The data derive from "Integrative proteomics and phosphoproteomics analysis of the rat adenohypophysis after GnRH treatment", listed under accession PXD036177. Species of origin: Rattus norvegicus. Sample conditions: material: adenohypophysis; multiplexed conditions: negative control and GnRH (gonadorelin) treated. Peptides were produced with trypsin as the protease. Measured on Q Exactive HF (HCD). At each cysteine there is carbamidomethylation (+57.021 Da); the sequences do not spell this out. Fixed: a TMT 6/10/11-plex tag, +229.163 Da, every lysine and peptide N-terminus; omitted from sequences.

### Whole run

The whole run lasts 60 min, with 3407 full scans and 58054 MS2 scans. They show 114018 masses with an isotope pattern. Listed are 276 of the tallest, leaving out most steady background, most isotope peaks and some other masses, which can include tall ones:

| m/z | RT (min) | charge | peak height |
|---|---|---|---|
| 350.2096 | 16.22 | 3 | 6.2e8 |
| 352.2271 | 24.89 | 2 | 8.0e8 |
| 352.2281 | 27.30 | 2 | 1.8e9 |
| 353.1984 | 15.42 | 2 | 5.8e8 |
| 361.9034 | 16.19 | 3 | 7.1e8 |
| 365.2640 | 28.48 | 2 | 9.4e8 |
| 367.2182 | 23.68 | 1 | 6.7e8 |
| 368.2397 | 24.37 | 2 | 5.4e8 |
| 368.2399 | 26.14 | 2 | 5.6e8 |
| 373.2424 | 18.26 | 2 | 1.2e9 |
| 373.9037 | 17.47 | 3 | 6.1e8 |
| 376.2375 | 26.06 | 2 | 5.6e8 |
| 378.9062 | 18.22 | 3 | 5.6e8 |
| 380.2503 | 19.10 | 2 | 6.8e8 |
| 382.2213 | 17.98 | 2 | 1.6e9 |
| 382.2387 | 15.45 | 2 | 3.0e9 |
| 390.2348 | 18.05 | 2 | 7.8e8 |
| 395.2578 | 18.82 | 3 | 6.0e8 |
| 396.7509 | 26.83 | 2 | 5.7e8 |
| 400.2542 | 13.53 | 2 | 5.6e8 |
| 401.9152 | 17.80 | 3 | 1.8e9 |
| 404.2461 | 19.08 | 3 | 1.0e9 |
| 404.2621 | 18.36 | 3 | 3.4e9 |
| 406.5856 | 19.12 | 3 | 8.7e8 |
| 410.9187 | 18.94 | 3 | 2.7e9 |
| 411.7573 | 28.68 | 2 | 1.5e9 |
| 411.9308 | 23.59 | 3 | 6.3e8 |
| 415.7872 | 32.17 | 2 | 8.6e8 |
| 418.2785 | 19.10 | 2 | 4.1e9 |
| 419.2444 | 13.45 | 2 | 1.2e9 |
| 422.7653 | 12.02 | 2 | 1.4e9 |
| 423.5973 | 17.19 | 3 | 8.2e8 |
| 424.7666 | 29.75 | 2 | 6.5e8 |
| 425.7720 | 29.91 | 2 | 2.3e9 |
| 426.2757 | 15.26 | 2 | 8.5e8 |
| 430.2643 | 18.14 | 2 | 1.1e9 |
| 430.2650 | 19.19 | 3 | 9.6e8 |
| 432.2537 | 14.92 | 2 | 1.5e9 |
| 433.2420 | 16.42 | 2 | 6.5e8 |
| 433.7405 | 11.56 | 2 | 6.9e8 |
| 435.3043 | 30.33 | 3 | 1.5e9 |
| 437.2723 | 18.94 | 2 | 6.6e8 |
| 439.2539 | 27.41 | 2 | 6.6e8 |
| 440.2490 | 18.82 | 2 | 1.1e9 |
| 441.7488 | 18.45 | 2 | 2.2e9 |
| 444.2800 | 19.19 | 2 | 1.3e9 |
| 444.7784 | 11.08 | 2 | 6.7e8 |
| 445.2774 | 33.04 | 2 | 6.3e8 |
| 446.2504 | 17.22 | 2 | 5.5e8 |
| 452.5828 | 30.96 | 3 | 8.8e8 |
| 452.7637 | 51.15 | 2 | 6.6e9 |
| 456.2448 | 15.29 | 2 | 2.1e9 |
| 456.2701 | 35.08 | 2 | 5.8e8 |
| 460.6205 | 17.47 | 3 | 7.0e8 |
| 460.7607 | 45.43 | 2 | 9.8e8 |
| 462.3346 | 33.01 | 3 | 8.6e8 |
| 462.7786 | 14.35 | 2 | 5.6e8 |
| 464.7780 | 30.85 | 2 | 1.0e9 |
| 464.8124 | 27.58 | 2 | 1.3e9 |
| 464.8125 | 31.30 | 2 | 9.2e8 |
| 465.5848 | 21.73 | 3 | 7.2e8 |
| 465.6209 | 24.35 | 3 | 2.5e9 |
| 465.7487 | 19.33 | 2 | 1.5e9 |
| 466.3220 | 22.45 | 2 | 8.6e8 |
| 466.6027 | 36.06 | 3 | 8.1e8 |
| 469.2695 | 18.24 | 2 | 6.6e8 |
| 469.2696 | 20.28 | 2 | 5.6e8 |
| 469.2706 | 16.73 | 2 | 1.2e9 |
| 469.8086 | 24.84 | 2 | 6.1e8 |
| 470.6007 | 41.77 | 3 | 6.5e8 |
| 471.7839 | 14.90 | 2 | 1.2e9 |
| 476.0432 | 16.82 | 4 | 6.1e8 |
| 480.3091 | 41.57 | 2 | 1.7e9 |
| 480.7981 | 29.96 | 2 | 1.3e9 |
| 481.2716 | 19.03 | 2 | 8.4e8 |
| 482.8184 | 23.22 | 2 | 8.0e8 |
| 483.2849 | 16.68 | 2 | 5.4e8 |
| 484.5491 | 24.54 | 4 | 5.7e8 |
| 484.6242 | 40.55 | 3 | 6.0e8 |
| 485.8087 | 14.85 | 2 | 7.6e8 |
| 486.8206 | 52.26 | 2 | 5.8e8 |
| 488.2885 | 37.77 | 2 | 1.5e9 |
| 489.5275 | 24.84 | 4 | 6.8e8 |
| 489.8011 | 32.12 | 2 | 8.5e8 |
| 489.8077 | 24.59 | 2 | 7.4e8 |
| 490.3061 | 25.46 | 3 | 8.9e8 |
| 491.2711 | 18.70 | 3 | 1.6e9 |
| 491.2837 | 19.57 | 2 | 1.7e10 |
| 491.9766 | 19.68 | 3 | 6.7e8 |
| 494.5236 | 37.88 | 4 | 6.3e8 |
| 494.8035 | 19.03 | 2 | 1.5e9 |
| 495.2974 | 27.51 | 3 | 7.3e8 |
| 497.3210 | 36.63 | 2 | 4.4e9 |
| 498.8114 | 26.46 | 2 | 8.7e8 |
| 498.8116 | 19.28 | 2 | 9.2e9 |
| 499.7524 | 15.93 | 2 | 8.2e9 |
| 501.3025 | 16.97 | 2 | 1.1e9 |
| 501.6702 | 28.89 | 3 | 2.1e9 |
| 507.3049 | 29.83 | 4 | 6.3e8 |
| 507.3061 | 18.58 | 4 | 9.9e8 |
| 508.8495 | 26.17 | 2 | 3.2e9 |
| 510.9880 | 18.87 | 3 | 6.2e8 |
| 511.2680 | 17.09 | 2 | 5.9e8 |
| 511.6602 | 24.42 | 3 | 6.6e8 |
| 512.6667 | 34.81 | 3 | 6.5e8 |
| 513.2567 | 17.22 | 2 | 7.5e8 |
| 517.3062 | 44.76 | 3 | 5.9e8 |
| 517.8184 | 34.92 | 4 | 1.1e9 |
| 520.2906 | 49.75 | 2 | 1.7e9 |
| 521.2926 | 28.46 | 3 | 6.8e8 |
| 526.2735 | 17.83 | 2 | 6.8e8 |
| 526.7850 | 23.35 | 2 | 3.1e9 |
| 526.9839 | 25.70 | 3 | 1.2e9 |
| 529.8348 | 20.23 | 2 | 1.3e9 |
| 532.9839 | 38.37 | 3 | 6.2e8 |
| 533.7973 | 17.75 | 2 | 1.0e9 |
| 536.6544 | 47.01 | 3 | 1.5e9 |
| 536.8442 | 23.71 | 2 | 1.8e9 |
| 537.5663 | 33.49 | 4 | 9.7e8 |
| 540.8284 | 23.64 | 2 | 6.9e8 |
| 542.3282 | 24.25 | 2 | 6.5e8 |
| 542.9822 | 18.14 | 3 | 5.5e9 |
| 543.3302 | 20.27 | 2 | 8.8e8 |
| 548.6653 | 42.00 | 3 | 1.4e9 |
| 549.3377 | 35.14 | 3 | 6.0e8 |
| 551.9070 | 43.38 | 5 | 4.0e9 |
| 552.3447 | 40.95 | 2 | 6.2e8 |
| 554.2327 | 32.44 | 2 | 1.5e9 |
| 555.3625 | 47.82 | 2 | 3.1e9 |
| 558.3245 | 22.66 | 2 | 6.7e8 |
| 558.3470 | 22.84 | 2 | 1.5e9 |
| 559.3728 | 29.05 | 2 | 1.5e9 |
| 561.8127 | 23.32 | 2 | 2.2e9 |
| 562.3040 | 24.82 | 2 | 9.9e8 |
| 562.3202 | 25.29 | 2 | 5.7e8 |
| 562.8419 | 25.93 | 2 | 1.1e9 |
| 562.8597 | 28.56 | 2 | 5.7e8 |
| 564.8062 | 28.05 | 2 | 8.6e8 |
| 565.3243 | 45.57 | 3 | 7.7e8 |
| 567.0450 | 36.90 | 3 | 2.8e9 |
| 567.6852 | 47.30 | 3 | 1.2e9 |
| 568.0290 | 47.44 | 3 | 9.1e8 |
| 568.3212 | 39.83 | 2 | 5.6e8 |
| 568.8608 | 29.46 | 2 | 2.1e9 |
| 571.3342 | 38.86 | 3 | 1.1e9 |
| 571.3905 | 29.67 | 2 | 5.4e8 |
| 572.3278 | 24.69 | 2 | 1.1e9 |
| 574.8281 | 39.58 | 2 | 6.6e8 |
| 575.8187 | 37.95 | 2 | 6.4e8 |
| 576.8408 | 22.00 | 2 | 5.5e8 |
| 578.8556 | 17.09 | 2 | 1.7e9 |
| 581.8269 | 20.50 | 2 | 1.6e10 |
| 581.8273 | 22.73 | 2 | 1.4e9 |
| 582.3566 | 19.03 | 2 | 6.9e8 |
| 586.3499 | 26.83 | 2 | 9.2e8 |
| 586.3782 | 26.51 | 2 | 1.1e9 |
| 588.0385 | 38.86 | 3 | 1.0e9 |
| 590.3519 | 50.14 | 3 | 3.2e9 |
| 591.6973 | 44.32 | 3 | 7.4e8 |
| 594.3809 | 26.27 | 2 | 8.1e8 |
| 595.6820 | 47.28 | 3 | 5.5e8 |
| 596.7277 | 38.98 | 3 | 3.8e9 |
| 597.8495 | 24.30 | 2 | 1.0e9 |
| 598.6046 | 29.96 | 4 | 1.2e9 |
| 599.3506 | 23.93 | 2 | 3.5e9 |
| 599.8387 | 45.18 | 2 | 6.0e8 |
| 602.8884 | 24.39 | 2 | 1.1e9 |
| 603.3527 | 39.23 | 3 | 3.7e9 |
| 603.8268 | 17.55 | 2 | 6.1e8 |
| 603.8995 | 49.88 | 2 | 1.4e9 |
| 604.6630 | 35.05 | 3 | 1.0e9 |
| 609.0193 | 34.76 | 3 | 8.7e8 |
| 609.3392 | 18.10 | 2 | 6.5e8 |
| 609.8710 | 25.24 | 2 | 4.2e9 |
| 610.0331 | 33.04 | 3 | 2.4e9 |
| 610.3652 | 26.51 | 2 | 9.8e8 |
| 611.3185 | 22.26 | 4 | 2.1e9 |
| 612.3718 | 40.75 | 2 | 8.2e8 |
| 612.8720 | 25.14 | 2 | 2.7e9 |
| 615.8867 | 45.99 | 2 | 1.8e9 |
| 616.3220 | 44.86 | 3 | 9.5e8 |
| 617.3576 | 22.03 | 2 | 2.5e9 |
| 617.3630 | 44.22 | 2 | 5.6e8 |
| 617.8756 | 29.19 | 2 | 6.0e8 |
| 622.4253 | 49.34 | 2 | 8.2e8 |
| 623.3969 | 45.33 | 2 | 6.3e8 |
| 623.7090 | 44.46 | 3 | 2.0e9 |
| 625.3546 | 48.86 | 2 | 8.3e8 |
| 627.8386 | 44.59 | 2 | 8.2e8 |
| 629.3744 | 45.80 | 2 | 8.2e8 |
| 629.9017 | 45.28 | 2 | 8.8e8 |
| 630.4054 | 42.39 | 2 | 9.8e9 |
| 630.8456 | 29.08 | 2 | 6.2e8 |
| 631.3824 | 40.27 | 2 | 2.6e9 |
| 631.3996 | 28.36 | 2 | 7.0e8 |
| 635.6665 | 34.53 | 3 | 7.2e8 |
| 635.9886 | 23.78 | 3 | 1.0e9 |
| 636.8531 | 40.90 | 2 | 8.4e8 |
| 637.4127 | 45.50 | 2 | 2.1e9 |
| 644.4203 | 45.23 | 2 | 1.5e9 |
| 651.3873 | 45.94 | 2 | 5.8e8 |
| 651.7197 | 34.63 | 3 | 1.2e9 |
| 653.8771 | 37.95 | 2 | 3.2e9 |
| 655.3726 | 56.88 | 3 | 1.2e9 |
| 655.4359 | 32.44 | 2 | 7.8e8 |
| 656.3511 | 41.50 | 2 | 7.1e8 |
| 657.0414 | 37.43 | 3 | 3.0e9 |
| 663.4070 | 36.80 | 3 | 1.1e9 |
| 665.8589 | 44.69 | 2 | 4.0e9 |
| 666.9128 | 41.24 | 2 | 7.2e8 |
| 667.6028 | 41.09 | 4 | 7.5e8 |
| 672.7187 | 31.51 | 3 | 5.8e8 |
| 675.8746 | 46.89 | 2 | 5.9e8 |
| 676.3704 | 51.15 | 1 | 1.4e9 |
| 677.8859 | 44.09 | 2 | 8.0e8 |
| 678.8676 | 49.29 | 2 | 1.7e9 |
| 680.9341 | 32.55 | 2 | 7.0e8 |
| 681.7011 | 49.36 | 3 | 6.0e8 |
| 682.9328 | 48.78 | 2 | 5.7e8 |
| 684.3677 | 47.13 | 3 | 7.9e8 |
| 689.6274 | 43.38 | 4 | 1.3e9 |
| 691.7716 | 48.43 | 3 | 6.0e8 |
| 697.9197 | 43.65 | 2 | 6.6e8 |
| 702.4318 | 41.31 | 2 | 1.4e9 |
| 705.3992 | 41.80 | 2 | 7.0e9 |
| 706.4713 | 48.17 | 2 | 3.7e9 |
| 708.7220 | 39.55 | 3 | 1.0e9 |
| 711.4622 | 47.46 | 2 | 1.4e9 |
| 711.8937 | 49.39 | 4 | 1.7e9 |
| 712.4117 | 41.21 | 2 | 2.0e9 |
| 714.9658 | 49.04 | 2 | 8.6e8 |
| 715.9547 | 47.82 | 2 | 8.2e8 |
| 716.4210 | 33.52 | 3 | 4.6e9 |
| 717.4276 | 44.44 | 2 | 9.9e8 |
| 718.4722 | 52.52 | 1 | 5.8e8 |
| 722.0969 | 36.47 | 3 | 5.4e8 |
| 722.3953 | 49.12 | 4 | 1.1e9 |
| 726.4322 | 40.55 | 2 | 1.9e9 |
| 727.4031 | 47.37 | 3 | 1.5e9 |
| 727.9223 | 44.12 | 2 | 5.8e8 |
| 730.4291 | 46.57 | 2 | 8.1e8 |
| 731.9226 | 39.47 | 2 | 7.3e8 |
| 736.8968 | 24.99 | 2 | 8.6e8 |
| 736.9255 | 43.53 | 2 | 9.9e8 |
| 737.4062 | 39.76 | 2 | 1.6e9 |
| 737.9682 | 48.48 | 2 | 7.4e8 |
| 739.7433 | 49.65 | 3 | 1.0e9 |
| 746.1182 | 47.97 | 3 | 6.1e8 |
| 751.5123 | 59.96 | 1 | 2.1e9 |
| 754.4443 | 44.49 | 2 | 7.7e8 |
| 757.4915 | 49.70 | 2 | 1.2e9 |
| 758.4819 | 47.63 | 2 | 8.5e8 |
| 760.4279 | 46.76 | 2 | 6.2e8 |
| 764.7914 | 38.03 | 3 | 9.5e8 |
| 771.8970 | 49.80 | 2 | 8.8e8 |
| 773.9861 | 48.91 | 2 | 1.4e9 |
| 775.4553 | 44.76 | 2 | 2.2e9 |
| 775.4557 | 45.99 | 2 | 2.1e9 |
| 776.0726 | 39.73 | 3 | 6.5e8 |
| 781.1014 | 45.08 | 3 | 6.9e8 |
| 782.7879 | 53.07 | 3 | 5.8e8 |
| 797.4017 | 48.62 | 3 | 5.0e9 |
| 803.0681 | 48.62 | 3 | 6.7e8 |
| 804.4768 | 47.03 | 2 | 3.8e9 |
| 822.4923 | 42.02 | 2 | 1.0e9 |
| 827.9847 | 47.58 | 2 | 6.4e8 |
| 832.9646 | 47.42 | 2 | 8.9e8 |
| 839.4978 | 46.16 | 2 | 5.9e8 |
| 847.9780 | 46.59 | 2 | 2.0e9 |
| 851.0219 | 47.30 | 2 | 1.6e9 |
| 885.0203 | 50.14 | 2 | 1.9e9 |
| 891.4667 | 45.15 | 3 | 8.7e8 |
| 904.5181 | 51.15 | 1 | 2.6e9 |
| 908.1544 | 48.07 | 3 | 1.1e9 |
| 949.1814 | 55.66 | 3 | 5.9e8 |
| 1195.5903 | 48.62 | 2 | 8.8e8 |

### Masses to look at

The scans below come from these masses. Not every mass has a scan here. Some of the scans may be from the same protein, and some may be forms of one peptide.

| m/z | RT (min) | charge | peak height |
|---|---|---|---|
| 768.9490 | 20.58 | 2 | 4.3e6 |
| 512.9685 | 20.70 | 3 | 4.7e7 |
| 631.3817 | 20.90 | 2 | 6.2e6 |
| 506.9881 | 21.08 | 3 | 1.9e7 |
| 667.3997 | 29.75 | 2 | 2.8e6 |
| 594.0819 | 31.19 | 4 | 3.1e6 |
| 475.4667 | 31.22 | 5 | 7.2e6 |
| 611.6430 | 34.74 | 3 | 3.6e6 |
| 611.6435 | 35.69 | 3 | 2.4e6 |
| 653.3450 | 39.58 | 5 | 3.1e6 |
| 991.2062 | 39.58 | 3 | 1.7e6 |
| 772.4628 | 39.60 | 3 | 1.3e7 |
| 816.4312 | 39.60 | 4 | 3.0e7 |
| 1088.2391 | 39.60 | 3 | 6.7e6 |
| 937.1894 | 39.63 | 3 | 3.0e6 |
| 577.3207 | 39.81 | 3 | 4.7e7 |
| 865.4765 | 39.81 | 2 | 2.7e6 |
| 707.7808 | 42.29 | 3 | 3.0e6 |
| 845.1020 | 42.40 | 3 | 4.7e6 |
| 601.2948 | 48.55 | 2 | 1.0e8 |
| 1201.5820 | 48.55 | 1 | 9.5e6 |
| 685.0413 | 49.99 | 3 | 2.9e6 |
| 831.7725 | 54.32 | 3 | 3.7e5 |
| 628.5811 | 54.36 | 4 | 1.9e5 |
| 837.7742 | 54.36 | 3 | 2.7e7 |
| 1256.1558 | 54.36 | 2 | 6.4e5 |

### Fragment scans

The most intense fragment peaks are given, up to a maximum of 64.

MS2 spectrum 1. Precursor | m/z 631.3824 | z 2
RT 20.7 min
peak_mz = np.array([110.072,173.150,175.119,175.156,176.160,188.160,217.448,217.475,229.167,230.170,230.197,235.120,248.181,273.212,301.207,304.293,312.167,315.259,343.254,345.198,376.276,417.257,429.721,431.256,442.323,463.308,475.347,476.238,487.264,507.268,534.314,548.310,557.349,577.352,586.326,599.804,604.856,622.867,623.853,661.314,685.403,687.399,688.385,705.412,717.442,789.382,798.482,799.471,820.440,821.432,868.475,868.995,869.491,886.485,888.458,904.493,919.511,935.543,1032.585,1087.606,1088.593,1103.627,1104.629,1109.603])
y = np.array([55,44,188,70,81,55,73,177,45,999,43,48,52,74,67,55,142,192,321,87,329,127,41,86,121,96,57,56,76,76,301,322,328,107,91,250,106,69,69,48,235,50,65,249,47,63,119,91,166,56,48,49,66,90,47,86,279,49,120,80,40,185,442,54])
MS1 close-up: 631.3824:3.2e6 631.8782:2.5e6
Leading candidate: IVDQNSK [firm, 99%]
Explained peaks: 230.170: tag ion; 315.259: a1; 343.254: b1; 376.276: y1; 442.323: b2; 463.308: y2; 557.349: b3; 577.352: y3; 622.867: parent-NH3²⁺; 685.403: b4; 687.399: y4-H2O; 688.385: y4-NH3; 705.412: y4; 820.440: y5; 868.475: b6-H2O; 886.485: b6; 919.511: y6

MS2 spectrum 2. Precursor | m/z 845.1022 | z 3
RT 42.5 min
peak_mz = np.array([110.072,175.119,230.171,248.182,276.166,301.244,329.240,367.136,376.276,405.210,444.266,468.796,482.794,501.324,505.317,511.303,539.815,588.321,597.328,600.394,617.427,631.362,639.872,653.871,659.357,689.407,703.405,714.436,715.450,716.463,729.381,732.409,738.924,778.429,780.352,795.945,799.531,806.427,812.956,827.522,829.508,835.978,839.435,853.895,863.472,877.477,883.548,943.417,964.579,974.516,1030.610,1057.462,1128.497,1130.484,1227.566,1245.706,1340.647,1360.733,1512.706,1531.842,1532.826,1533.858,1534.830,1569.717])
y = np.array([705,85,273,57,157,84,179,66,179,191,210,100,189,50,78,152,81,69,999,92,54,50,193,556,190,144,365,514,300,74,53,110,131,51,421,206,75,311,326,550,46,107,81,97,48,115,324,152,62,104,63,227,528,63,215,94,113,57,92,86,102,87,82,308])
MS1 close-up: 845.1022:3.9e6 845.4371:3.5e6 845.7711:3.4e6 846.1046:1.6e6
Leading candidate: VLSANLHGGDLVANYPYDETR [firm, 99%]
Explained peaks: 110.072: imm(H); 175.119: y1; 230.171: tag ion; 276.166: y2; 301.244: a1; 329.240: b1; 367.136: internal HGGD; 405.210: y3; 482.794: b7²⁺; 511.303: b8²⁺; 539.815: b9²⁺; 588.321: b10-H2O²⁺; 597.328: b10²⁺; 600.394: b4; 653.871: b11²⁺; 703.405: b12²⁺; 714.436: b5; 738.924: b13²⁺; 780.352: y6; 795.945: b14²⁺; 799.531: a6; 827.522: b6; 839.435: parent-NH3³⁺; 853.895: y15²⁺; 877.477: b15²⁺; 943.417: y7; 964.579: b7; 1057.462: y8; 1128.497: y9; 1227.566: y10; 1340.647: y11; 1512.706: y13; 1569.717: y14

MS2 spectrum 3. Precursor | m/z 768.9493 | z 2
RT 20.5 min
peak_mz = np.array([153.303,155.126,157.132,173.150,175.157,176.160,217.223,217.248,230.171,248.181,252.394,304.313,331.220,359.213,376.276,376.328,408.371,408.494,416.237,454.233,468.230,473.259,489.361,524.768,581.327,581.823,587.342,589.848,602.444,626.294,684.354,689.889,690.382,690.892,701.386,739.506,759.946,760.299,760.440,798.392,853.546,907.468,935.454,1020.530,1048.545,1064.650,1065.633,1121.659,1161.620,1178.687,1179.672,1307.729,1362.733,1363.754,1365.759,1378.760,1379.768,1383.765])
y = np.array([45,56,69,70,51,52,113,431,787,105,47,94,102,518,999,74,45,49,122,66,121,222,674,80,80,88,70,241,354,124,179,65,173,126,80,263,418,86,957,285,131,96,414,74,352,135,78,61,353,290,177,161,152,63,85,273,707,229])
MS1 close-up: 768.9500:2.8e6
Leading candidate: EGGPNNHLLK [firm, 99%]
Explained peaks: 230.171: tag ion; 331.220: a1; 359.213: b1; 376.276: y1; 416.237: b2; 468.230: b7²⁺; 473.259: b3; 489.361: y2; 524.768: b8²⁺; 581.327: y9-NH3²⁺; 589.848: y9²⁺; 602.444: y3; 684.354: b5; 739.506: y4; 759.946: parent-H2O²⁺; 760.440: parent-NH3²⁺; 798.392: b6; 853.546: y5; 935.454: b7; 1048.545: b8; 1064.650: y7; 1121.659: y8; 1161.620: b9; 1178.687: y9

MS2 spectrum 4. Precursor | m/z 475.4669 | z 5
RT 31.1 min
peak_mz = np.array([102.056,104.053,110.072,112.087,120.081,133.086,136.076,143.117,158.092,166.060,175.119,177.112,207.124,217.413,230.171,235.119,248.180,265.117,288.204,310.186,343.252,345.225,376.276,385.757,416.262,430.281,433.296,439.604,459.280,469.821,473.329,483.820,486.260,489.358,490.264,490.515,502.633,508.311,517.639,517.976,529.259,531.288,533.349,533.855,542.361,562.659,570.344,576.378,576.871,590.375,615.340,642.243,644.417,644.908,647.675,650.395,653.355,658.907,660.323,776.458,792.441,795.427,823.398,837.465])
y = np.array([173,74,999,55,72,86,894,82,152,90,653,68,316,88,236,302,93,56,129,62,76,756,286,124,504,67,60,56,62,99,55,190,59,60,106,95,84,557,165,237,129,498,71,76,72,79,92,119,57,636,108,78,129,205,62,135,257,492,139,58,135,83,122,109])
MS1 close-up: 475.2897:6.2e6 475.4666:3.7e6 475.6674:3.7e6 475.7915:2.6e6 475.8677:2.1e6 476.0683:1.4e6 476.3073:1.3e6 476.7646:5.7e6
Leading candidate: LSALRPVVNHPHYEDAGLR [firm, 99%]
Explained peaks: 102.056: imm(E); 110.072: imm(H); 112.087: imm(R-NH3); 136.076: imm(Y); 158.092: y1-NH3; 175.119: y1; 207.124: internal HP-CO; 230.171: tag ion; 235.119: internal HP; 288.204: y2; 343.252: b1; 345.225: y3; 385.757: b5²⁺; 416.262: y4; 430.281: b2; 439.604: b10³⁺; 473.329: a3; 483.820: b7²⁺; 517.639: b12³⁺; 517.976: b12³⁺ isotope; 529.259: y9²⁺; 531.288: y5; 533.349: b8²⁺; 533.855: b8²⁺ isotope; 590.375: b9²⁺; 650.395: b10-NH3²⁺; 653.355: b15³⁺; 658.907: b10²⁺; 660.323: y6; 823.398: y7

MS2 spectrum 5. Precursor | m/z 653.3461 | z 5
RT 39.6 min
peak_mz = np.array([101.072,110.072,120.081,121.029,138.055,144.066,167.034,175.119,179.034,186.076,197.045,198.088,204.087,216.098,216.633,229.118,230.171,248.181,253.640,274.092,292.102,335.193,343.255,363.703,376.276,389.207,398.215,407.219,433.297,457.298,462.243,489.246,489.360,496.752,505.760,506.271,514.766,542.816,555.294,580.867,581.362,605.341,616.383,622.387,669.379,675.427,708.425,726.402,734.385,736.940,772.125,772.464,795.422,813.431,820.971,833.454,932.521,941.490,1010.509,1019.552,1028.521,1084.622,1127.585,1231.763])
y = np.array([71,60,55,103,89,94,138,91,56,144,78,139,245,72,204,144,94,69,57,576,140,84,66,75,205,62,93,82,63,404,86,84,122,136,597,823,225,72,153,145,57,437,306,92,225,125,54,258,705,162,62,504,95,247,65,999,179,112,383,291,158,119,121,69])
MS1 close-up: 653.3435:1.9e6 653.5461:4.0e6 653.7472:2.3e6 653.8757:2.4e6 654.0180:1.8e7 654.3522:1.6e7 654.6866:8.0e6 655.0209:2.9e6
Leading candidate: KFQQGIAPS[Glycan:O-HexNAc1Hex1NeuAc2]GPAGELK [good, 90%]
Explained peaks: 101.072: imm(Q); 120.081: imm(F); 138.055: ox HexNAc fragment; 144.066: ox HexNAc fragment; 186.076: ox HexNAc-H2O; 204.087: ox HexNAc; 230.171: tag ion; 274.092: ox NeuAc-H2O; 292.102: ox NeuAc; 376.276: y1; 489.360: y2; 542.816: y9²⁺; 580.867: b6²⁺; 616.383: b7²⁺; 675.427: y4; 708.425: b9²⁺; 736.940: b10²⁺; 772.464: Y0³⁺; 820.971: b12²⁺; 1084.622: y9; 1231.763: b7

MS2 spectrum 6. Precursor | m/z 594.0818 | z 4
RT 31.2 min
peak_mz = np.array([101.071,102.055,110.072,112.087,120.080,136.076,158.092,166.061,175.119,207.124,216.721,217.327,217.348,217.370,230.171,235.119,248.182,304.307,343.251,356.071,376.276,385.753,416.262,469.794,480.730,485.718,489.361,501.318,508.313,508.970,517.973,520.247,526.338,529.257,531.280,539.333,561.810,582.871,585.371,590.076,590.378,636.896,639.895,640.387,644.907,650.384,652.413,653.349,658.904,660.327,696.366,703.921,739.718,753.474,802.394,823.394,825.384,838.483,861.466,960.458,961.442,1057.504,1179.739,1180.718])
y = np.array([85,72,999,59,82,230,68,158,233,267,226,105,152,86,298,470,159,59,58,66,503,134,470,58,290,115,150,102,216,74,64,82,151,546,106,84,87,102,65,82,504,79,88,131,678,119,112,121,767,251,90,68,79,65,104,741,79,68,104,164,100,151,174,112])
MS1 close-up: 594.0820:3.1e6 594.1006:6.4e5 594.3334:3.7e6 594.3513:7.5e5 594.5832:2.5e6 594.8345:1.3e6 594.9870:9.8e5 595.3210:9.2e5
Same neutral mass as scan 4, at another charge and at about the same time. Shared peaks include that scan's b10²⁺, b15³⁺, y1, y4, y5, y6, y7 and y9²⁺.
Leading candidate: LSALRPVVNHPHYEDAGLR [firm, 99%]
Explained peaks: 102.055: imm(E); 110.072: imm(H); 112.087: imm(R-NH3); 136.076: imm(Y); 158.092: y1-NH3; 175.119: y1; 207.124: internal HP-CO; 230.171: tag ion; 235.119: internal HP; 343.251: b1; 385.753: b5²⁺; 416.262: y4; 480.730: y8²⁺; 501.318: b3; 520.247: y9-H2O²⁺; 529.257: y9²⁺; 531.280: y5; 590.378: b9²⁺; 650.384: b10-NH3²⁺; 653.349: b15³⁺; 658.904: b10²⁺; 660.327: y6; 753.474: b5-NH3; 802.394: y14²⁺; 823.394: y7; 960.458: y8; 1057.504: y9; 1179.739: b9

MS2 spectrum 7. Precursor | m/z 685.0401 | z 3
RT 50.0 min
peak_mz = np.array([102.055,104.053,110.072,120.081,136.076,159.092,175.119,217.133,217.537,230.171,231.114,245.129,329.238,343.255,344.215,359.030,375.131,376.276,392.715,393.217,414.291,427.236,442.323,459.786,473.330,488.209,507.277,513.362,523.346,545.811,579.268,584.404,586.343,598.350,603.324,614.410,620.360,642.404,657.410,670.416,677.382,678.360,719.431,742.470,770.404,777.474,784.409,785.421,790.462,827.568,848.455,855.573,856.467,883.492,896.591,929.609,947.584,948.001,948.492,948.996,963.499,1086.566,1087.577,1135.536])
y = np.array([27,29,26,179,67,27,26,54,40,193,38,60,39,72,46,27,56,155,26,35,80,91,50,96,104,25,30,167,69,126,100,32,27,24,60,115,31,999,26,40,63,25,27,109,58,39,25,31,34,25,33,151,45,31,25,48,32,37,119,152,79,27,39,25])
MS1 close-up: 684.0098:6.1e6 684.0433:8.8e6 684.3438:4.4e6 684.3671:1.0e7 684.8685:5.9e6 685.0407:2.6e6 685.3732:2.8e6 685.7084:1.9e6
Leading candidate: NYIVEDGDIIFFK, carrying a sodium ion in place of a proton (+21.982 Da) at an undetermined site [good, 90%]
Explained peaks: 102.055: imm(E); 120.081: imm(F); 136.076: imm(Y); 230.171: tag ion; 344.215: b1; 376.276: y1; 507.277: b2; 523.346: y2; 545.811: y7²⁺; 603.324: y8²⁺; 620.360: b3; 670.416: y3; 719.431: b4; 896.591: y5; 963.499: b6

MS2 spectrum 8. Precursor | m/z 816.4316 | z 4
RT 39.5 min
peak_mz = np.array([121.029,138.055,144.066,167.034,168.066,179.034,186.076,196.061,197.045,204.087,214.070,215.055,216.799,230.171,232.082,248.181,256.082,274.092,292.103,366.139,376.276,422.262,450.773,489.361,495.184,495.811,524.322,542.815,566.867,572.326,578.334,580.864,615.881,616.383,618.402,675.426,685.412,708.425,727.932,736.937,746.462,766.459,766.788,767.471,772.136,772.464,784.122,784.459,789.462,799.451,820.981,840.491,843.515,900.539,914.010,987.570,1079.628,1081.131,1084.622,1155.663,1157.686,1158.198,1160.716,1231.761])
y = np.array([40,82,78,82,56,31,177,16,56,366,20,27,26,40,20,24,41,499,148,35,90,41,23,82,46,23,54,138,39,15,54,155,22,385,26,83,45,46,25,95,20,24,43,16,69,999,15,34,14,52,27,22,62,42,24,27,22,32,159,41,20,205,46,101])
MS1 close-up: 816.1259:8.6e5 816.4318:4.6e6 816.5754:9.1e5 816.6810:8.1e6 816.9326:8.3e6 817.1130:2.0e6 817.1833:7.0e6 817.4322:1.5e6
Leading candidate: KFQQGIAPS[Glycan:O-HexNAc1Hex1NeuAc2]GPAGELK [good, 90%]
Explained peaks: 138.055: ox HexNAc fragment; 144.066: ox HexNAc fragment; 168.066: ox HexNAc-2H2O; 186.076: ox HexNAc-H2O; 204.087: ox HexNAc; 230.171: tag ion; 274.092: ox NeuAc-H2O; 292.103: ox NeuAc; 366.139: ox HexHexNAc; 376.276: y1; 422.262: y6²⁺; 450.773: y7²⁺; 489.361: y2; 495.811: b4²⁺; 524.322: b5²⁺; 542.815: y9²⁺; 578.334: y10²⁺; 580.864: b6²⁺; 616.383: b7²⁺; 618.402: y3; 675.426: y4; 708.425: b9²⁺; 727.932: b10-H2O²⁺; 736.937: b10²⁺; 746.462: y5; 772.464: Y0³⁺; 820.981: b12²⁺; 840.491: b13-H2O²⁺; 843.515: y6; 900.539: y7; 914.010: b14²⁺; 987.570: y8; 1084.622: y9; 1155.663: y10; 1158.198: Y0²⁺; 1160.716: b6; 1231.761: b7

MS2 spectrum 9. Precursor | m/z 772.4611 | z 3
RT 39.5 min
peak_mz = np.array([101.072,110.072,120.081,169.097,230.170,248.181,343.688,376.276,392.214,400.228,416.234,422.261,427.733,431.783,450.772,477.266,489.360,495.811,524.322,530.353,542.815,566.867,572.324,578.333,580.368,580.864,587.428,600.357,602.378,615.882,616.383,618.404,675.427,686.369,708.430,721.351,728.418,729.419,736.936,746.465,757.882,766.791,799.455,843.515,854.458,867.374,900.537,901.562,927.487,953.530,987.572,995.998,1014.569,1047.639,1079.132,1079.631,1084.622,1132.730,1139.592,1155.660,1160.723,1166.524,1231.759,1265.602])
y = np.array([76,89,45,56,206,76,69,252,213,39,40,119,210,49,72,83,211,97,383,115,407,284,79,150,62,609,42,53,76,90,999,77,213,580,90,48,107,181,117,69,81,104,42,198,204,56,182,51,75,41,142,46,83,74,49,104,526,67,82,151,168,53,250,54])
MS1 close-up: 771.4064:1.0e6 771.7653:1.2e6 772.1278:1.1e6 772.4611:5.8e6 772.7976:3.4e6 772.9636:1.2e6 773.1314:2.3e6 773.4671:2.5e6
Leading candidate: KFQQGIAPSGPAGELK [firm, 99%]
Explained peaks: 101.072: imm(Q); 120.081: imm(F); 169.097: internal AP; 230.170: tag ion; 376.276: y1; 422.261: y6²⁺; 431.783: b3²⁺; 450.772: y7²⁺; 489.360: y2; 495.811: b4²⁺; 524.322: b5²⁺; 542.815: y9²⁺; 578.333: y10²⁺; 580.864: b6²⁺; 587.428: b1; 616.383: b7²⁺; 618.404: y3; 675.427: y4; 708.430: b9²⁺; 728.418: b10-NH3²⁺; 736.936: b10²⁺; 746.465: y5; 766.791: parent-NH3³⁺; 843.515: y6; 900.537: y7; 987.572: y8; 1047.639: b5; 1084.622: y9; 1132.730: a6; 1155.660: y10; 1160.723: b6; 1231.759: b7

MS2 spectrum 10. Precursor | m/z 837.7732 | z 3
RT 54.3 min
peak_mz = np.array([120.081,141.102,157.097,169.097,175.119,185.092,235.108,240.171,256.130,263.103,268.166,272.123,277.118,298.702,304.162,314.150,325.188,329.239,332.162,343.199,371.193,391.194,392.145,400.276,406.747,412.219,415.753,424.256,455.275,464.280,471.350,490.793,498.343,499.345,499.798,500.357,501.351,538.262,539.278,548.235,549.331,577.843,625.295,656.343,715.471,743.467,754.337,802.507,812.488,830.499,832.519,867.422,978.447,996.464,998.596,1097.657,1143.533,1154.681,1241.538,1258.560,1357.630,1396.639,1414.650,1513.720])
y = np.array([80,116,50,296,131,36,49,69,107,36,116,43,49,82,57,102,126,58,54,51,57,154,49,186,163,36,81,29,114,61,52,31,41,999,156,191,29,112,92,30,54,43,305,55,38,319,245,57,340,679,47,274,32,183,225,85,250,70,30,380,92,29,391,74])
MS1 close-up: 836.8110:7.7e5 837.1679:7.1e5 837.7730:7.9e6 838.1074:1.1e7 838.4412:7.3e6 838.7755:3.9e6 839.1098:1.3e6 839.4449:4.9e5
Leading candidate: VAVPFSPAVGVDFELESFSER [firm, 99%]
Explained peaks: 120.081: imm(F); 141.102: internal PA-CO; 157.097: internal VG; 169.097: internal PA; 175.119: y1; 185.092: internal SP; 235.108: internal FS; 256.130: internal SPA; 263.103: internal DF; 268.166: internal AVP; 272.123: internal GVD; 277.118: internal FE; 304.162: y2; 314.150: internal PFS-H2O; 325.188: internal PAVG; 329.239: b1; 332.162: internal PFS; 371.193: internal VGVD; 391.194: y3; 392.145: internal DFE; 400.276: b2; 424.256: internal PAVGV; 471.350: a3; 499.345: b3; 538.262: y4; 625.295: y5; 715.471: a5; 743.467: b5; 754.337: y6; 802.507: a6; 812.488: b6-H2O; 830.499: b6; 867.422: y7; 978.447: y8-H2O; 996.464: y8; 998.596: b8; 1097.657: b9; 1143.533: y9; 1154.681: b10; 1241.538: y10-NH3; 1258.560: y10; 1357.630: y11; 1396.639: y12-H2O; 1414.650: y12; 1513.720: y13

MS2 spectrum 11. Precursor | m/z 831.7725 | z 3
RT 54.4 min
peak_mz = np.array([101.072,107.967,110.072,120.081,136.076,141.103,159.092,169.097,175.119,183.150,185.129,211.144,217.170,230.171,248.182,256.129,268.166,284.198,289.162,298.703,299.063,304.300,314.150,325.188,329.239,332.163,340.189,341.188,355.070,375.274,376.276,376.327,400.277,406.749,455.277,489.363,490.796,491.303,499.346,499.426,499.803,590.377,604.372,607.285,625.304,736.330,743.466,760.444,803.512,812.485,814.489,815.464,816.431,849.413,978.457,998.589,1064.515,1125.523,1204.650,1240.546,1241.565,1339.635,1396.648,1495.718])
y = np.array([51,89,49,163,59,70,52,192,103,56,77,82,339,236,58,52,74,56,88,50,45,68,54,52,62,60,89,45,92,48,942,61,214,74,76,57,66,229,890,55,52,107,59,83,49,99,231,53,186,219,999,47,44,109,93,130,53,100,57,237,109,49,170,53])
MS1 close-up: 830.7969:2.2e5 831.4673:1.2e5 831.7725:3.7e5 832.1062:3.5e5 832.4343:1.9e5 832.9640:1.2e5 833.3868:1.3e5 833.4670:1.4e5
Leading candidate: VAVPFSPAVGVDFELESFS[Dehydrated]ER [speculative, 30%]; VAVPFSPAVGVDFELES[Dehydrated]FSER [speculative, 30%]; VAVPFSPAVGVDFELESFSE[Dehydrated]R [speculative, 15%]; VAVPFSPAVGVDFELE[Dehydrated]SFSER [speculative, 10%]
These differ only in where the modification sits.
Explained peaks (top candidate): 120.081: imm(F); 175.119: y1; 230.171: tag ion; 256.129: internal SPA; 268.166: internal AVP; 314.150: internal PFS-H2O; 325.188: internal PAVG; 329.239: b1; 332.163: internal PFS; 400.277: b2; 499.346: b3; 607.285: y5; 736.330: y6; 743.466: b5; 812.485: b6-H2O; 849.413: y7; 978.457: y8; 998.589: b8; 1125.523: y9; 1240.546: y10; 1339.635: y11; 1396.648: y12; 1495.718: y13

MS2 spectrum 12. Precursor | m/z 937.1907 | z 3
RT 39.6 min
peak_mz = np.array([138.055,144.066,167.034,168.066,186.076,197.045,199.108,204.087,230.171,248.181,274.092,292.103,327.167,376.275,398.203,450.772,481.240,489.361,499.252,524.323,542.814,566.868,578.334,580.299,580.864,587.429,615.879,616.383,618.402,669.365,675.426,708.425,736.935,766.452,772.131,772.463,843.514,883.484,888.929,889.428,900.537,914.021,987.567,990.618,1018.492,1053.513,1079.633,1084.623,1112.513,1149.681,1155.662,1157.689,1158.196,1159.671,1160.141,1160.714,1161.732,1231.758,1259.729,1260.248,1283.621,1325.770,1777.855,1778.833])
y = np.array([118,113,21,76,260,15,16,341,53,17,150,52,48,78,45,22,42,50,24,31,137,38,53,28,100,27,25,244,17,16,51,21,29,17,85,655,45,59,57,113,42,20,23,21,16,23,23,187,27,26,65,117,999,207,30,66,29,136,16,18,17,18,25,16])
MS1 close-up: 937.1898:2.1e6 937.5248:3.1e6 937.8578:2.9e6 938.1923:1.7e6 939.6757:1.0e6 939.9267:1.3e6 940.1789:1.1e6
Leading candidate: KFQQGIAPS[Glycan:O-HexNAc1NeuAc1]GPAGELK [good, 90%]
Explained peaks: 138.055: ox HexNAc fragment; 144.066: ox HexNAc fragment; 168.066: ox HexNAc-2H2O; 186.076: ox HexNAc-H2O; 204.087: ox HexNAc; 230.171: tag ion; 274.092: ox NeuAc-H2O; 292.103: ox NeuAc; 376.275: y1; 450.772: y7²⁺; 489.361: y2; 524.323: b5²⁺; 542.814: y9²⁺; 578.334: y10²⁺; 580.864: b6²⁺; 587.429: b1; 616.383: b7²⁺; 618.402: y3; 675.426: y4; 708.425: b9²⁺; 736.935: b10²⁺; 772.463: Y0³⁺; 843.514: y6; 900.537: y7; 914.021: b14²⁺; 987.567: y8; 990.618: b4; 1084.623: y9; 1155.662: y10; 1158.196: Y0²⁺; 1160.714: b6; 1231.758: b7; 1259.729: Y1²⁺; 1325.770: y12

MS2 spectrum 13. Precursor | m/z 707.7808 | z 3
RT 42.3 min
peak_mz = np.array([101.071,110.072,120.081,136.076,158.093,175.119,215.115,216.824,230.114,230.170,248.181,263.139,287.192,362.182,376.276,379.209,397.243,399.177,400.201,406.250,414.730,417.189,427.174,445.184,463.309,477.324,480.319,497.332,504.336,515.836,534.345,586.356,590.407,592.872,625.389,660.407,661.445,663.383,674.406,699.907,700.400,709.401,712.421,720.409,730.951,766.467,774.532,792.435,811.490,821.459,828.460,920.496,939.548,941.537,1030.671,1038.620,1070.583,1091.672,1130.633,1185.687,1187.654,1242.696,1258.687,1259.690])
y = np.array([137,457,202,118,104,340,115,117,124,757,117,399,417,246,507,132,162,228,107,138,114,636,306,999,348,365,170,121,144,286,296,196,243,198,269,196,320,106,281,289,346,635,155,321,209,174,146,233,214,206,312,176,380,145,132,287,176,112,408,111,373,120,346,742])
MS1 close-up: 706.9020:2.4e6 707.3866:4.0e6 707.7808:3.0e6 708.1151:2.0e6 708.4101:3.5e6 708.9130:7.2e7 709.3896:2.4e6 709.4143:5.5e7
Leading candidate: KLTASAPGYLAITK [firm, 99%]
Explained peaks: 136.076: imm(Y); 230.114: internal ASA; 230.170: tag ion; 287.192: y3-NH3²⁺; 376.276: y1; 477.324: y2; 480.319: b5²⁺; 515.836: b6²⁺; 590.407: y3; 592.872: b8²⁺; 661.445: y4; 674.406: b9²⁺; 730.951: b10²⁺; 766.467: b11²⁺; 774.532: y5; 1030.671: b6; 1091.672: y8

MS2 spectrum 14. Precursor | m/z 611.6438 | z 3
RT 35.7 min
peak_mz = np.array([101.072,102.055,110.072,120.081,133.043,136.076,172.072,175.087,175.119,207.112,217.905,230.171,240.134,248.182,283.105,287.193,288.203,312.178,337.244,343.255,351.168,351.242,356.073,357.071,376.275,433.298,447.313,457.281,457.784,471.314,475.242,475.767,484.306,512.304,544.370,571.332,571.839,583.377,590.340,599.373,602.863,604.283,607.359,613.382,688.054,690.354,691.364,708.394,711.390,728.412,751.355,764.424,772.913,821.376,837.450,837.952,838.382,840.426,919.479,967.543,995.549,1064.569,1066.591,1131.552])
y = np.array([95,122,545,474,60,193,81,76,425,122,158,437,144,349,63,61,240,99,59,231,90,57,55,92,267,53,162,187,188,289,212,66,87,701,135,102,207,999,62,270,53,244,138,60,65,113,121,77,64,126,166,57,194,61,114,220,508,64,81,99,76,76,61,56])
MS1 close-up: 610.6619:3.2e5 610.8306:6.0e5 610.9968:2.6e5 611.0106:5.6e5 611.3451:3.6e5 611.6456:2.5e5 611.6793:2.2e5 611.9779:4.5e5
Leading candidate: LQQED[Dehydrated]GISFEYHR [good, 85%]
Explained peaks: 101.072: imm(Q); 102.055: imm(E); 110.072: imm(H); 120.081: imm(F); 136.076: imm(Y); 175.119: y1; 230.171: tag ion; 312.178: y2; 343.255: b1; 471.314: b2; 475.242: y3; 599.373: b3; 604.283: y4; 711.390: b4-NH3; 728.412: b4; 751.355: y5; 838.382: y6; 1064.569: b8-H2O

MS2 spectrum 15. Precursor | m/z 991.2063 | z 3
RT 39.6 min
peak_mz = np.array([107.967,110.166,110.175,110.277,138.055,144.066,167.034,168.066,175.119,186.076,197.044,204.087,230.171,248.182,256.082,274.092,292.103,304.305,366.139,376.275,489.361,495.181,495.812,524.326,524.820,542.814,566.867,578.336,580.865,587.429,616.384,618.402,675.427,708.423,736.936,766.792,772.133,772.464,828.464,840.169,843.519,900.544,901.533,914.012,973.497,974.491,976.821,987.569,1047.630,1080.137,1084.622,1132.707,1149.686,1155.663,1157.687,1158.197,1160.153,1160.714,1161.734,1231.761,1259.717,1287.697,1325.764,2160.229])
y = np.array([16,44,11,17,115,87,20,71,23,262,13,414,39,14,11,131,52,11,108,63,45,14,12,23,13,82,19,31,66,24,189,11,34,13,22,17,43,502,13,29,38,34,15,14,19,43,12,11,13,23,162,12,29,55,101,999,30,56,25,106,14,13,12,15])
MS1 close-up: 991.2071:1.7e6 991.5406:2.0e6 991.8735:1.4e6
Leading candidate: KFQQGIAPS[Glycan:O-HexNAc1Hex1NeuAc1]GPAGELK [good, 90%]
Explained peaks: 138.055: ox HexNAc fragment; 144.066: ox HexNAc fragment; 168.066: ox HexNAc-2H2O; 186.076: ox HexNAc-H2O; 204.087: ox HexNAc; 230.171: tag ion; 274.092: ox NeuAc-H2O; 292.103: ox NeuAc; 366.139: ox HexHexNAc; 376.275: y1; 489.361: y2; 495.812: b4²⁺; 524.326: b5²⁺; 542.814: y9²⁺; 578.336: y10²⁺; 580.865: b6²⁺; 587.429: b1; 616.384: b7²⁺; 618.402: y3; 675.427: y4; 708.423: b9²⁺; 736.936: b10²⁺; 772.464: Y0³⁺; 843.519: y6; 900.544: y7; 914.012: b14²⁺; 987.569: y8; 1047.630: b5; 1084.622: y9; 1155.663: y10; 1158.197: Y0²⁺; 1160.714: b6; 1231.761: b7; 1259.717: Y1²⁺; 1325.764: y12

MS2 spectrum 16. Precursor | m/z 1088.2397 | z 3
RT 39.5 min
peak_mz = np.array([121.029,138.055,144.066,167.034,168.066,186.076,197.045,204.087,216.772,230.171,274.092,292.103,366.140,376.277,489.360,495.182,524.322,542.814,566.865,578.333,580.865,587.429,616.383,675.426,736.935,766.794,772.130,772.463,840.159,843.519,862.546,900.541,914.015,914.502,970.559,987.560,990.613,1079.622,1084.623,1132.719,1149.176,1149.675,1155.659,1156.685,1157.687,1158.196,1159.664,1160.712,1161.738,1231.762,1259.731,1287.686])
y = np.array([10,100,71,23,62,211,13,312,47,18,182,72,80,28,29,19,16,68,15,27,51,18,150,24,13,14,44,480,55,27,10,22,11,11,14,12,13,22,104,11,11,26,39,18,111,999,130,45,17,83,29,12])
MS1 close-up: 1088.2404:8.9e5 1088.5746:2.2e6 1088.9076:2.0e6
Leading candidate: KFQQGIAPS[Glycan:O-HexNAc1Hex1NeuAc2]GPAGELK [good, 90%]
Explained peaks: 138.055: ox HexNAc fragment; 144.066: ox HexNAc fragment; 168.066: ox HexNAc-2H2O; 186.076: ox HexNAc-H2O; 204.087: ox HexNAc; 230.171: tag ion; 274.092: ox NeuAc-H2O; 292.103: ox NeuAc; 366.140: ox HexHexNAc; 376.277: y1; 489.360: y2; 524.322: b5²⁺; 542.814: y9²⁺; 578.333: y10²⁺; 580.865: b6²⁺; 587.429: b1; 616.383: b7²⁺; 675.426: y4; 736.935: b10²⁺; 772.463: Y0³⁺; 840.159: Y1³⁺; 843.519: y6; 900.541: y7; 914.015: b14²⁺; 970.559: b15²⁺; 987.560: y8; 990.613: b4; 1084.623: y9; 1132.719: a6; 1155.659: y10; 1158.196: Y0²⁺; 1160.712: b6; 1231.762: b7; 1259.731: Y1²⁺

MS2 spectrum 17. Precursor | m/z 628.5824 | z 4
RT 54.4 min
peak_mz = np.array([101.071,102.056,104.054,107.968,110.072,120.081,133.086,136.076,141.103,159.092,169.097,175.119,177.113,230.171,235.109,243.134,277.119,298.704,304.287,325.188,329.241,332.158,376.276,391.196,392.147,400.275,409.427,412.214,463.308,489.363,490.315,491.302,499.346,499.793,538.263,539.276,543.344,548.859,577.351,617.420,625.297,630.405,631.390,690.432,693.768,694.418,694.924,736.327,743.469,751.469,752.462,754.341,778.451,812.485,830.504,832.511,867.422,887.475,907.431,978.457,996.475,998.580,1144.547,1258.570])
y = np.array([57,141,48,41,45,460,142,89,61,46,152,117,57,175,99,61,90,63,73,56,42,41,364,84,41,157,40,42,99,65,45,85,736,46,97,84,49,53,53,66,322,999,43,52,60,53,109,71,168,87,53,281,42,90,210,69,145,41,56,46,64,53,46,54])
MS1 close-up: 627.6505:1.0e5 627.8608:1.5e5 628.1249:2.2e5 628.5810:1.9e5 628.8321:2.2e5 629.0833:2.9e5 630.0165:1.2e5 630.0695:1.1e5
The same neutral mass as scan 10, at another charge and at about the same time. Shared peaks include that scan's y1, y3, y4, y5, y6, y7, y8 and y10.
Leading candidate: VAVPFSPAVGVDFELESFSER [firm, 99%]
Explained peaks: 102.056: imm(E); 120.081: imm(F); 141.103: internal PA-CO; 169.097: internal PA; 175.119: y1; 230.171: tag ion; 235.109: internal FS; 243.134: internal EL; 277.119: internal FE; 325.188: internal PAVG; 329.241: b1; 391.196: y3; 392.147: internal DFE; 400.275: b2; 499.346: b3; 538.263: y4; 625.297: y5; 736.327: y6-H2O; 743.469: b5; 754.341: y6; 812.485: b6-H2O; 830.504: b6; 867.422: y7; 978.457: y8-H2O; 996.475: y8; 998.580: b8; 1258.570: y10

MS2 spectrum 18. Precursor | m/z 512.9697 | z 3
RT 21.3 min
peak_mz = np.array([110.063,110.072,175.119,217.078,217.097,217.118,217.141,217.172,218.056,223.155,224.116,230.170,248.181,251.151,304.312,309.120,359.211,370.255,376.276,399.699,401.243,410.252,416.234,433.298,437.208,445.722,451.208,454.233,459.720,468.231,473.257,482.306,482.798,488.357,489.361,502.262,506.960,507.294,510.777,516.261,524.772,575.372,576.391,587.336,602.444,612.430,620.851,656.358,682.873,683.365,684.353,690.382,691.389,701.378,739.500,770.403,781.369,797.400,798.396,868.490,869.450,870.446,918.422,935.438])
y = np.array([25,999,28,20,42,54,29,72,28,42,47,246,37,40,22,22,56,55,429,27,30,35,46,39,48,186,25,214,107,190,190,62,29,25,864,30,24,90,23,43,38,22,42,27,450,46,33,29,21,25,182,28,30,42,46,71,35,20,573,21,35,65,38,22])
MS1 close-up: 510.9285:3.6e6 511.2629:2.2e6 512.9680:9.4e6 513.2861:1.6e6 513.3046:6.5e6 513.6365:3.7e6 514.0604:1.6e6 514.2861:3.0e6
Same neutral mass as scan 3, at another charge. The peaks in common include scan 3's b5, b6, b7²⁺, b8²⁺, y1, y2, y3 and y4.
Leading candidate: EGGPNNHLLK [firm, 99%]
Explained peaks: 110.072: imm(H); 223.155: internal HL-CO; 230.170: tag ion; 251.151: internal HL; 359.211: b1; 370.255: y4²⁺; 376.276: y1; 416.234: b2; 459.720: b7-NH3²⁺; 468.231: b7²⁺; 473.257: b3; 489.361: y2; 506.960: parent-H2O³⁺; 507.294: parent-NH3³⁺; 516.261: b8-NH3²⁺; 524.772: b8²⁺; 602.444: y3; 656.358: a5; 684.353: b5; 739.500: y4; 770.403: a6; 781.369: b6-NH3; 798.396: b6; 918.422: b7-NH3

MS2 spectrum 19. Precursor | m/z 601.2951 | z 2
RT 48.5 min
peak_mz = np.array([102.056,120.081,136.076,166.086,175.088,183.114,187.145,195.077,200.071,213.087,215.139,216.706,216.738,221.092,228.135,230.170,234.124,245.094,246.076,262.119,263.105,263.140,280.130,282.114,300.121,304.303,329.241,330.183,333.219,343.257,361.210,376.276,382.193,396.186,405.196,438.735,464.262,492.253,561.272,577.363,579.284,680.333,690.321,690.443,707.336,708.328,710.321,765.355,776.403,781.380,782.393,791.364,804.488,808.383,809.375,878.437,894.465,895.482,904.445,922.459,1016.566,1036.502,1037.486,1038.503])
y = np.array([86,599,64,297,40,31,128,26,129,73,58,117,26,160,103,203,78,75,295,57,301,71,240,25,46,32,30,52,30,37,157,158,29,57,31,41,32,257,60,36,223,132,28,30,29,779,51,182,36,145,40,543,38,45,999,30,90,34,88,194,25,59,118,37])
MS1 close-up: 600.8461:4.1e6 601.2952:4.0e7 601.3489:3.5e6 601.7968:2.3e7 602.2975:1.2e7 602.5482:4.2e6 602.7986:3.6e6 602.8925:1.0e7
Leading candidate: MMSETLNF [firm, 99%]
Explained peaks: 102.056: imm(E); 120.081: imm(F); 166.086: y1; 187.145: internal TL-CO; 215.139: internal TL; 228.135: internal LN; 230.170: tag ion; 262.119: y2-H2O; 263.105: y2-NH3; 280.130: y2; 333.219: a1; 361.210: b1; 464.262: a2; 492.253: b2; 561.272: b3-H2O; 579.284: b3; 680.333: a4; 690.321: b4-H2O; 708.328: b4; 781.380: a5; 791.364: b5-H2O; 809.375: b5; 894.465: a6; 904.445: b6-H2O; 922.459: b6; 1036.502: b7

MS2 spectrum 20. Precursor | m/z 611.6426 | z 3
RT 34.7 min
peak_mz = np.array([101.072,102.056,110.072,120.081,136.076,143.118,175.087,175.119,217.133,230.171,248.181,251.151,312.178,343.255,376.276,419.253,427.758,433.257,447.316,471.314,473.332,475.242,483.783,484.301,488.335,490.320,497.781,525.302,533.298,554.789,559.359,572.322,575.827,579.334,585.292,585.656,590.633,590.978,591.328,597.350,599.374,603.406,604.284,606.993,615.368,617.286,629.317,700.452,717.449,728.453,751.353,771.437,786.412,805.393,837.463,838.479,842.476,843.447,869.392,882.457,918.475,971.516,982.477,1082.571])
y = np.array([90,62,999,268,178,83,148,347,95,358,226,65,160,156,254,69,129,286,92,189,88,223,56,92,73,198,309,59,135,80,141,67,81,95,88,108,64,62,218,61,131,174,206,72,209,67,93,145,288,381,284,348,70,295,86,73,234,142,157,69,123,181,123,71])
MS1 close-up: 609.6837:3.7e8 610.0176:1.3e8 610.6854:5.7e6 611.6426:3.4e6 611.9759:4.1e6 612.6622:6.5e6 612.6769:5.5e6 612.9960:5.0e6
Leading candidate: LQQEDGIS[Dehydrated]FEYHR [tentative, 40%]; LQQED[Dehydrated]GISFEYHR [speculative, 20%]; LQQE[Dehydrated]DGISFEYHR [speculative, 15%]
These differ only in where the modification sits.
Explained peaks (top candidate): 101.072: imm(Q); 102.056: imm(E); 110.072: imm(H); 120.081: imm(F); 136.076: imm(Y); 175.119: y1; 230.171: tag ion; 312.178: y2; 343.255: b1; 471.314: b2; 475.242: y3; 599.374: b3; 604.284: y4; 751.353: y5; 843.447: b5; 882.457: b6-H2O; 1082.571: b8

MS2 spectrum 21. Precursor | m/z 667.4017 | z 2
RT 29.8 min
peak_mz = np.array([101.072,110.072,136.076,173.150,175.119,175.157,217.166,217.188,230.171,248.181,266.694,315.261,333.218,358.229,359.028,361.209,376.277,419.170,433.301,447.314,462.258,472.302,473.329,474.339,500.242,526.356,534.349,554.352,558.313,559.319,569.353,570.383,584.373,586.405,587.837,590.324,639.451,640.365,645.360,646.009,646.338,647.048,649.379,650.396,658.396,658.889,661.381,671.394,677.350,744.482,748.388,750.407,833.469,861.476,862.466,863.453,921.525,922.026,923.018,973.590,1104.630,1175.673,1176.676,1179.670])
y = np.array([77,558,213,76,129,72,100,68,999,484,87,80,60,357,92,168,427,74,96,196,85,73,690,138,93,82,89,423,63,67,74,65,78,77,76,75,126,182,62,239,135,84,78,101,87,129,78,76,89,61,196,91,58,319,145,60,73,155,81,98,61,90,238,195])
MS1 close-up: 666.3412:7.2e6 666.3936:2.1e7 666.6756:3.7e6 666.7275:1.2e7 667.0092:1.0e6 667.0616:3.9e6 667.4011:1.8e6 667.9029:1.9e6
Leading candidate: MTQSALPK [firm, 99%]
Explained peaks: 101.072: imm(Q); 230.171: tag ion; 333.218: a1; 361.209: b1; 376.277: y1; 462.258: b2; 473.329: y2; 590.324: b3; 658.396: parent-H2O²⁺; 658.889: parent-NH3²⁺; 677.350: b4; 744.482: y5; 748.388: b5; 861.476: b6; 973.590: y7

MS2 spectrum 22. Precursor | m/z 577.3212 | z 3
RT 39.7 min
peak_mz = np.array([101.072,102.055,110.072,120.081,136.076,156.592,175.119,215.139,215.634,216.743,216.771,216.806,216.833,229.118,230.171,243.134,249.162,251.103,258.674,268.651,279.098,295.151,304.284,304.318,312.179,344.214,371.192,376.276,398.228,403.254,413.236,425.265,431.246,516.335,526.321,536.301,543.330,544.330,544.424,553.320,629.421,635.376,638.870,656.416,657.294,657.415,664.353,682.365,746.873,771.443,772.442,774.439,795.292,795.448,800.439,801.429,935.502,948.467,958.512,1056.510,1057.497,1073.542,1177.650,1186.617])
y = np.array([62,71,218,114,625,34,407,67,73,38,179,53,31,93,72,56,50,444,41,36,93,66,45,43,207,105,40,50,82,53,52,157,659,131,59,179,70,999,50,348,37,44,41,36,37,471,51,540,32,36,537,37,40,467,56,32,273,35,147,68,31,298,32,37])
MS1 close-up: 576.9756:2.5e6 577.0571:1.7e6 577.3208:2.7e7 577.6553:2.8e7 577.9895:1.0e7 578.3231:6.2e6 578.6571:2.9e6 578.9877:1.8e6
Leading candidate: NSLIN[Deamidated]YLEQIHR [firm, 99%]
Explained peaks: 101.072: imm(Q); 102.055: imm(E); 110.072: imm(H); 136.076: imm(Y); 156.592: y2²⁺; 175.119: y1; 215.139: internal LE-CO; 229.118: internal IN[Deamidated]; 230.171: tag ion; 243.134: internal LE; 251.103: internal N[Deamidated]Y-CO; 268.651: y4-NH3²⁺; 279.098: internal N[Deamidated]Y; 295.151: y2-NH3; 312.179: y2; 344.214: b1; 371.192: internal LEQ; 398.228: y6²⁺; 403.254: a2; 413.236: b2-H2O; 425.265: y3; 431.246: b2; 516.335: a3; 526.321: b3-H2O; 544.330: b3; 553.320: y4; 629.421: a4; 657.415: b4; 664.353: y5-H2O; 682.365: y5; 772.442: b5; 795.448: y6; 935.502: b6; 958.512: y7; 1056.510: y8-NH3; 1073.542: y8; 1186.617: y9

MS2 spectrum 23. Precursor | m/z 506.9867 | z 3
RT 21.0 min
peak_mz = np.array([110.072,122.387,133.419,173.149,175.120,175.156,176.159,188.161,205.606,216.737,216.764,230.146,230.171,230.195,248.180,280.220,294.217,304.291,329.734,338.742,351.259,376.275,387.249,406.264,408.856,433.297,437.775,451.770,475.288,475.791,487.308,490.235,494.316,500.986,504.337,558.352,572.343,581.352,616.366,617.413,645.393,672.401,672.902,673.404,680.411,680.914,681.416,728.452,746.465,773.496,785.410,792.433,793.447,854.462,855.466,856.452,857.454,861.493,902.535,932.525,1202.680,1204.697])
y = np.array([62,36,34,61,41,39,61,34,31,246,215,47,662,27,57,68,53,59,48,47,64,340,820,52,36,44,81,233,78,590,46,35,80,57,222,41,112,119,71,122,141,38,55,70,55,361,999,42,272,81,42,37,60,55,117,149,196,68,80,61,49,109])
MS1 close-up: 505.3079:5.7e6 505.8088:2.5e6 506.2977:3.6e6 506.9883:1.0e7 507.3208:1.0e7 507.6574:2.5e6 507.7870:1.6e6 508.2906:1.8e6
Leading candidate: KADELQK [firm, 99%]
Explained peaks: 230.171: tag ion; 294.217: b1²⁺; 329.734: b2²⁺; 376.275: y1; 387.249: b3²⁺; 451.770: b4²⁺; 487.308: y2-NH3; 500.986: parent-H2O³⁺; 504.337: y2; 572.343: b6²⁺; 617.413: y3; 728.452: y4-H2O; 746.465: y4; 773.496: b3; 861.493: y5; 902.535: b4; 932.525: y6

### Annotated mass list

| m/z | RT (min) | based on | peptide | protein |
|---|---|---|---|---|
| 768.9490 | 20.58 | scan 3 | EGGPNNHLLK | Cpe |
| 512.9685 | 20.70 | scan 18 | EGGPNNHLLK | Cpe |
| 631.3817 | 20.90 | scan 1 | IVDQNSK | Cpe |
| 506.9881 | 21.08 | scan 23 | KADELQK | Nucb2 |
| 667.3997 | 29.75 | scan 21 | MTQSALPK | Ola1 |
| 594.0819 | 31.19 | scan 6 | LSALRPVVNHPHYEDAGLR | Dpy19l1 |
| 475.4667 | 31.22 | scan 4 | LSALRPVVNHPHYEDAGLR | Dpy19l1 |
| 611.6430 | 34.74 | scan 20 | LQQEDGIS[Dehydrated]FEYHR (only a guess) | Cpe, if the peptide is right |
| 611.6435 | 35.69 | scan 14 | LQQED[Dehydrated]GISFEYHR | Cpe |
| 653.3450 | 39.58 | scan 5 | KFQQGIAPS[Glycan:O-HexNAc1Hex1NeuAc2]GPAGELK | Nucb2 |
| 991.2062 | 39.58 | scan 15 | KFQQGIAPS[Glycan:O-HexNAc1Hex1NeuAc1]GPAGELK | Nucb2 |
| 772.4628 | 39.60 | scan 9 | KFQQGIAPSGPAGELK | Nucb2 |
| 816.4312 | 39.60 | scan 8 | KFQQGIAPS[Glycan:O-HexNAc1Hex1NeuAc2]GPAGELK | Nucb2 |
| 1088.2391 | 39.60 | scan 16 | KFQQGIAPS[Glycan:O-HexNAc1Hex1NeuAc2]GPAGELK | Nucb2 |
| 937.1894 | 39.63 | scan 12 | KFQQGIAPS[Glycan:O-HexNAc1NeuAc1]GPAGELK | Nucb2 |
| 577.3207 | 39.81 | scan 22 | NSLIN[Deamidated]YLEQIHR | Cpe |
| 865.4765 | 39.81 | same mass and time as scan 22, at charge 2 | NSLIN[Deamidated]YLEQIHR | Cpe |
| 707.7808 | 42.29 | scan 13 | KLTASAPGYLAITK | Cpe |
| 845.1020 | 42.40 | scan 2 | VLSANLHGGDLVANYPYDETR | Cpe |
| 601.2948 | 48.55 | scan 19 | MMSETLNF | Cpe |
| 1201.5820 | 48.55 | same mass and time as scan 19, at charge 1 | MMSETLNF | Cpe |
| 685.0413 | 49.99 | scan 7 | NYIVEDGDIIFFK plus a sodium ion in place of a proton (+21.982 Da), site not determined | Ola1 |
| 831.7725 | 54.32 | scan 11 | VAVPFSPAVGVDFELESFS[Dehydrated]ER (site uncertain) | Cpe |
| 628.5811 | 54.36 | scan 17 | VAVPFSPAVGVDFELESFSER | Cpe |
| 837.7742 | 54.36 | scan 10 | VAVPFSPAVGVDFELESFSER | Cpe |
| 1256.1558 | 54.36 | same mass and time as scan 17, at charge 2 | VAVPFSPAVGVDFELESFSER | Cpe |

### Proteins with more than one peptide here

- Scans 1, 2, 3, 10, 11, 13, 14, 17, 18, 19 and 22: 8 peptides of Carboxypeptidase E (Cpe, P15087). These scans cover residues 43-55, 204-213, 218-224, 242-262, 363-374, 420-433, 435-455 and 469-476 of its 476 residues. Scan 20 may belong here too.
- Scans 5, 8, 9, 12, 15, 16 and 23: 2 peptides of Nucleobindin-2 (Nucb2, Q9JI85). These scans cover residues 364-370 and 400-415 of its 420 residues.
- Scans 7 and 21: 2 peptides of Obg-like ATPase 1 (Ola1, A0JPJ7). These scans cover residues 287-294 and 374-386 of its 396 residues.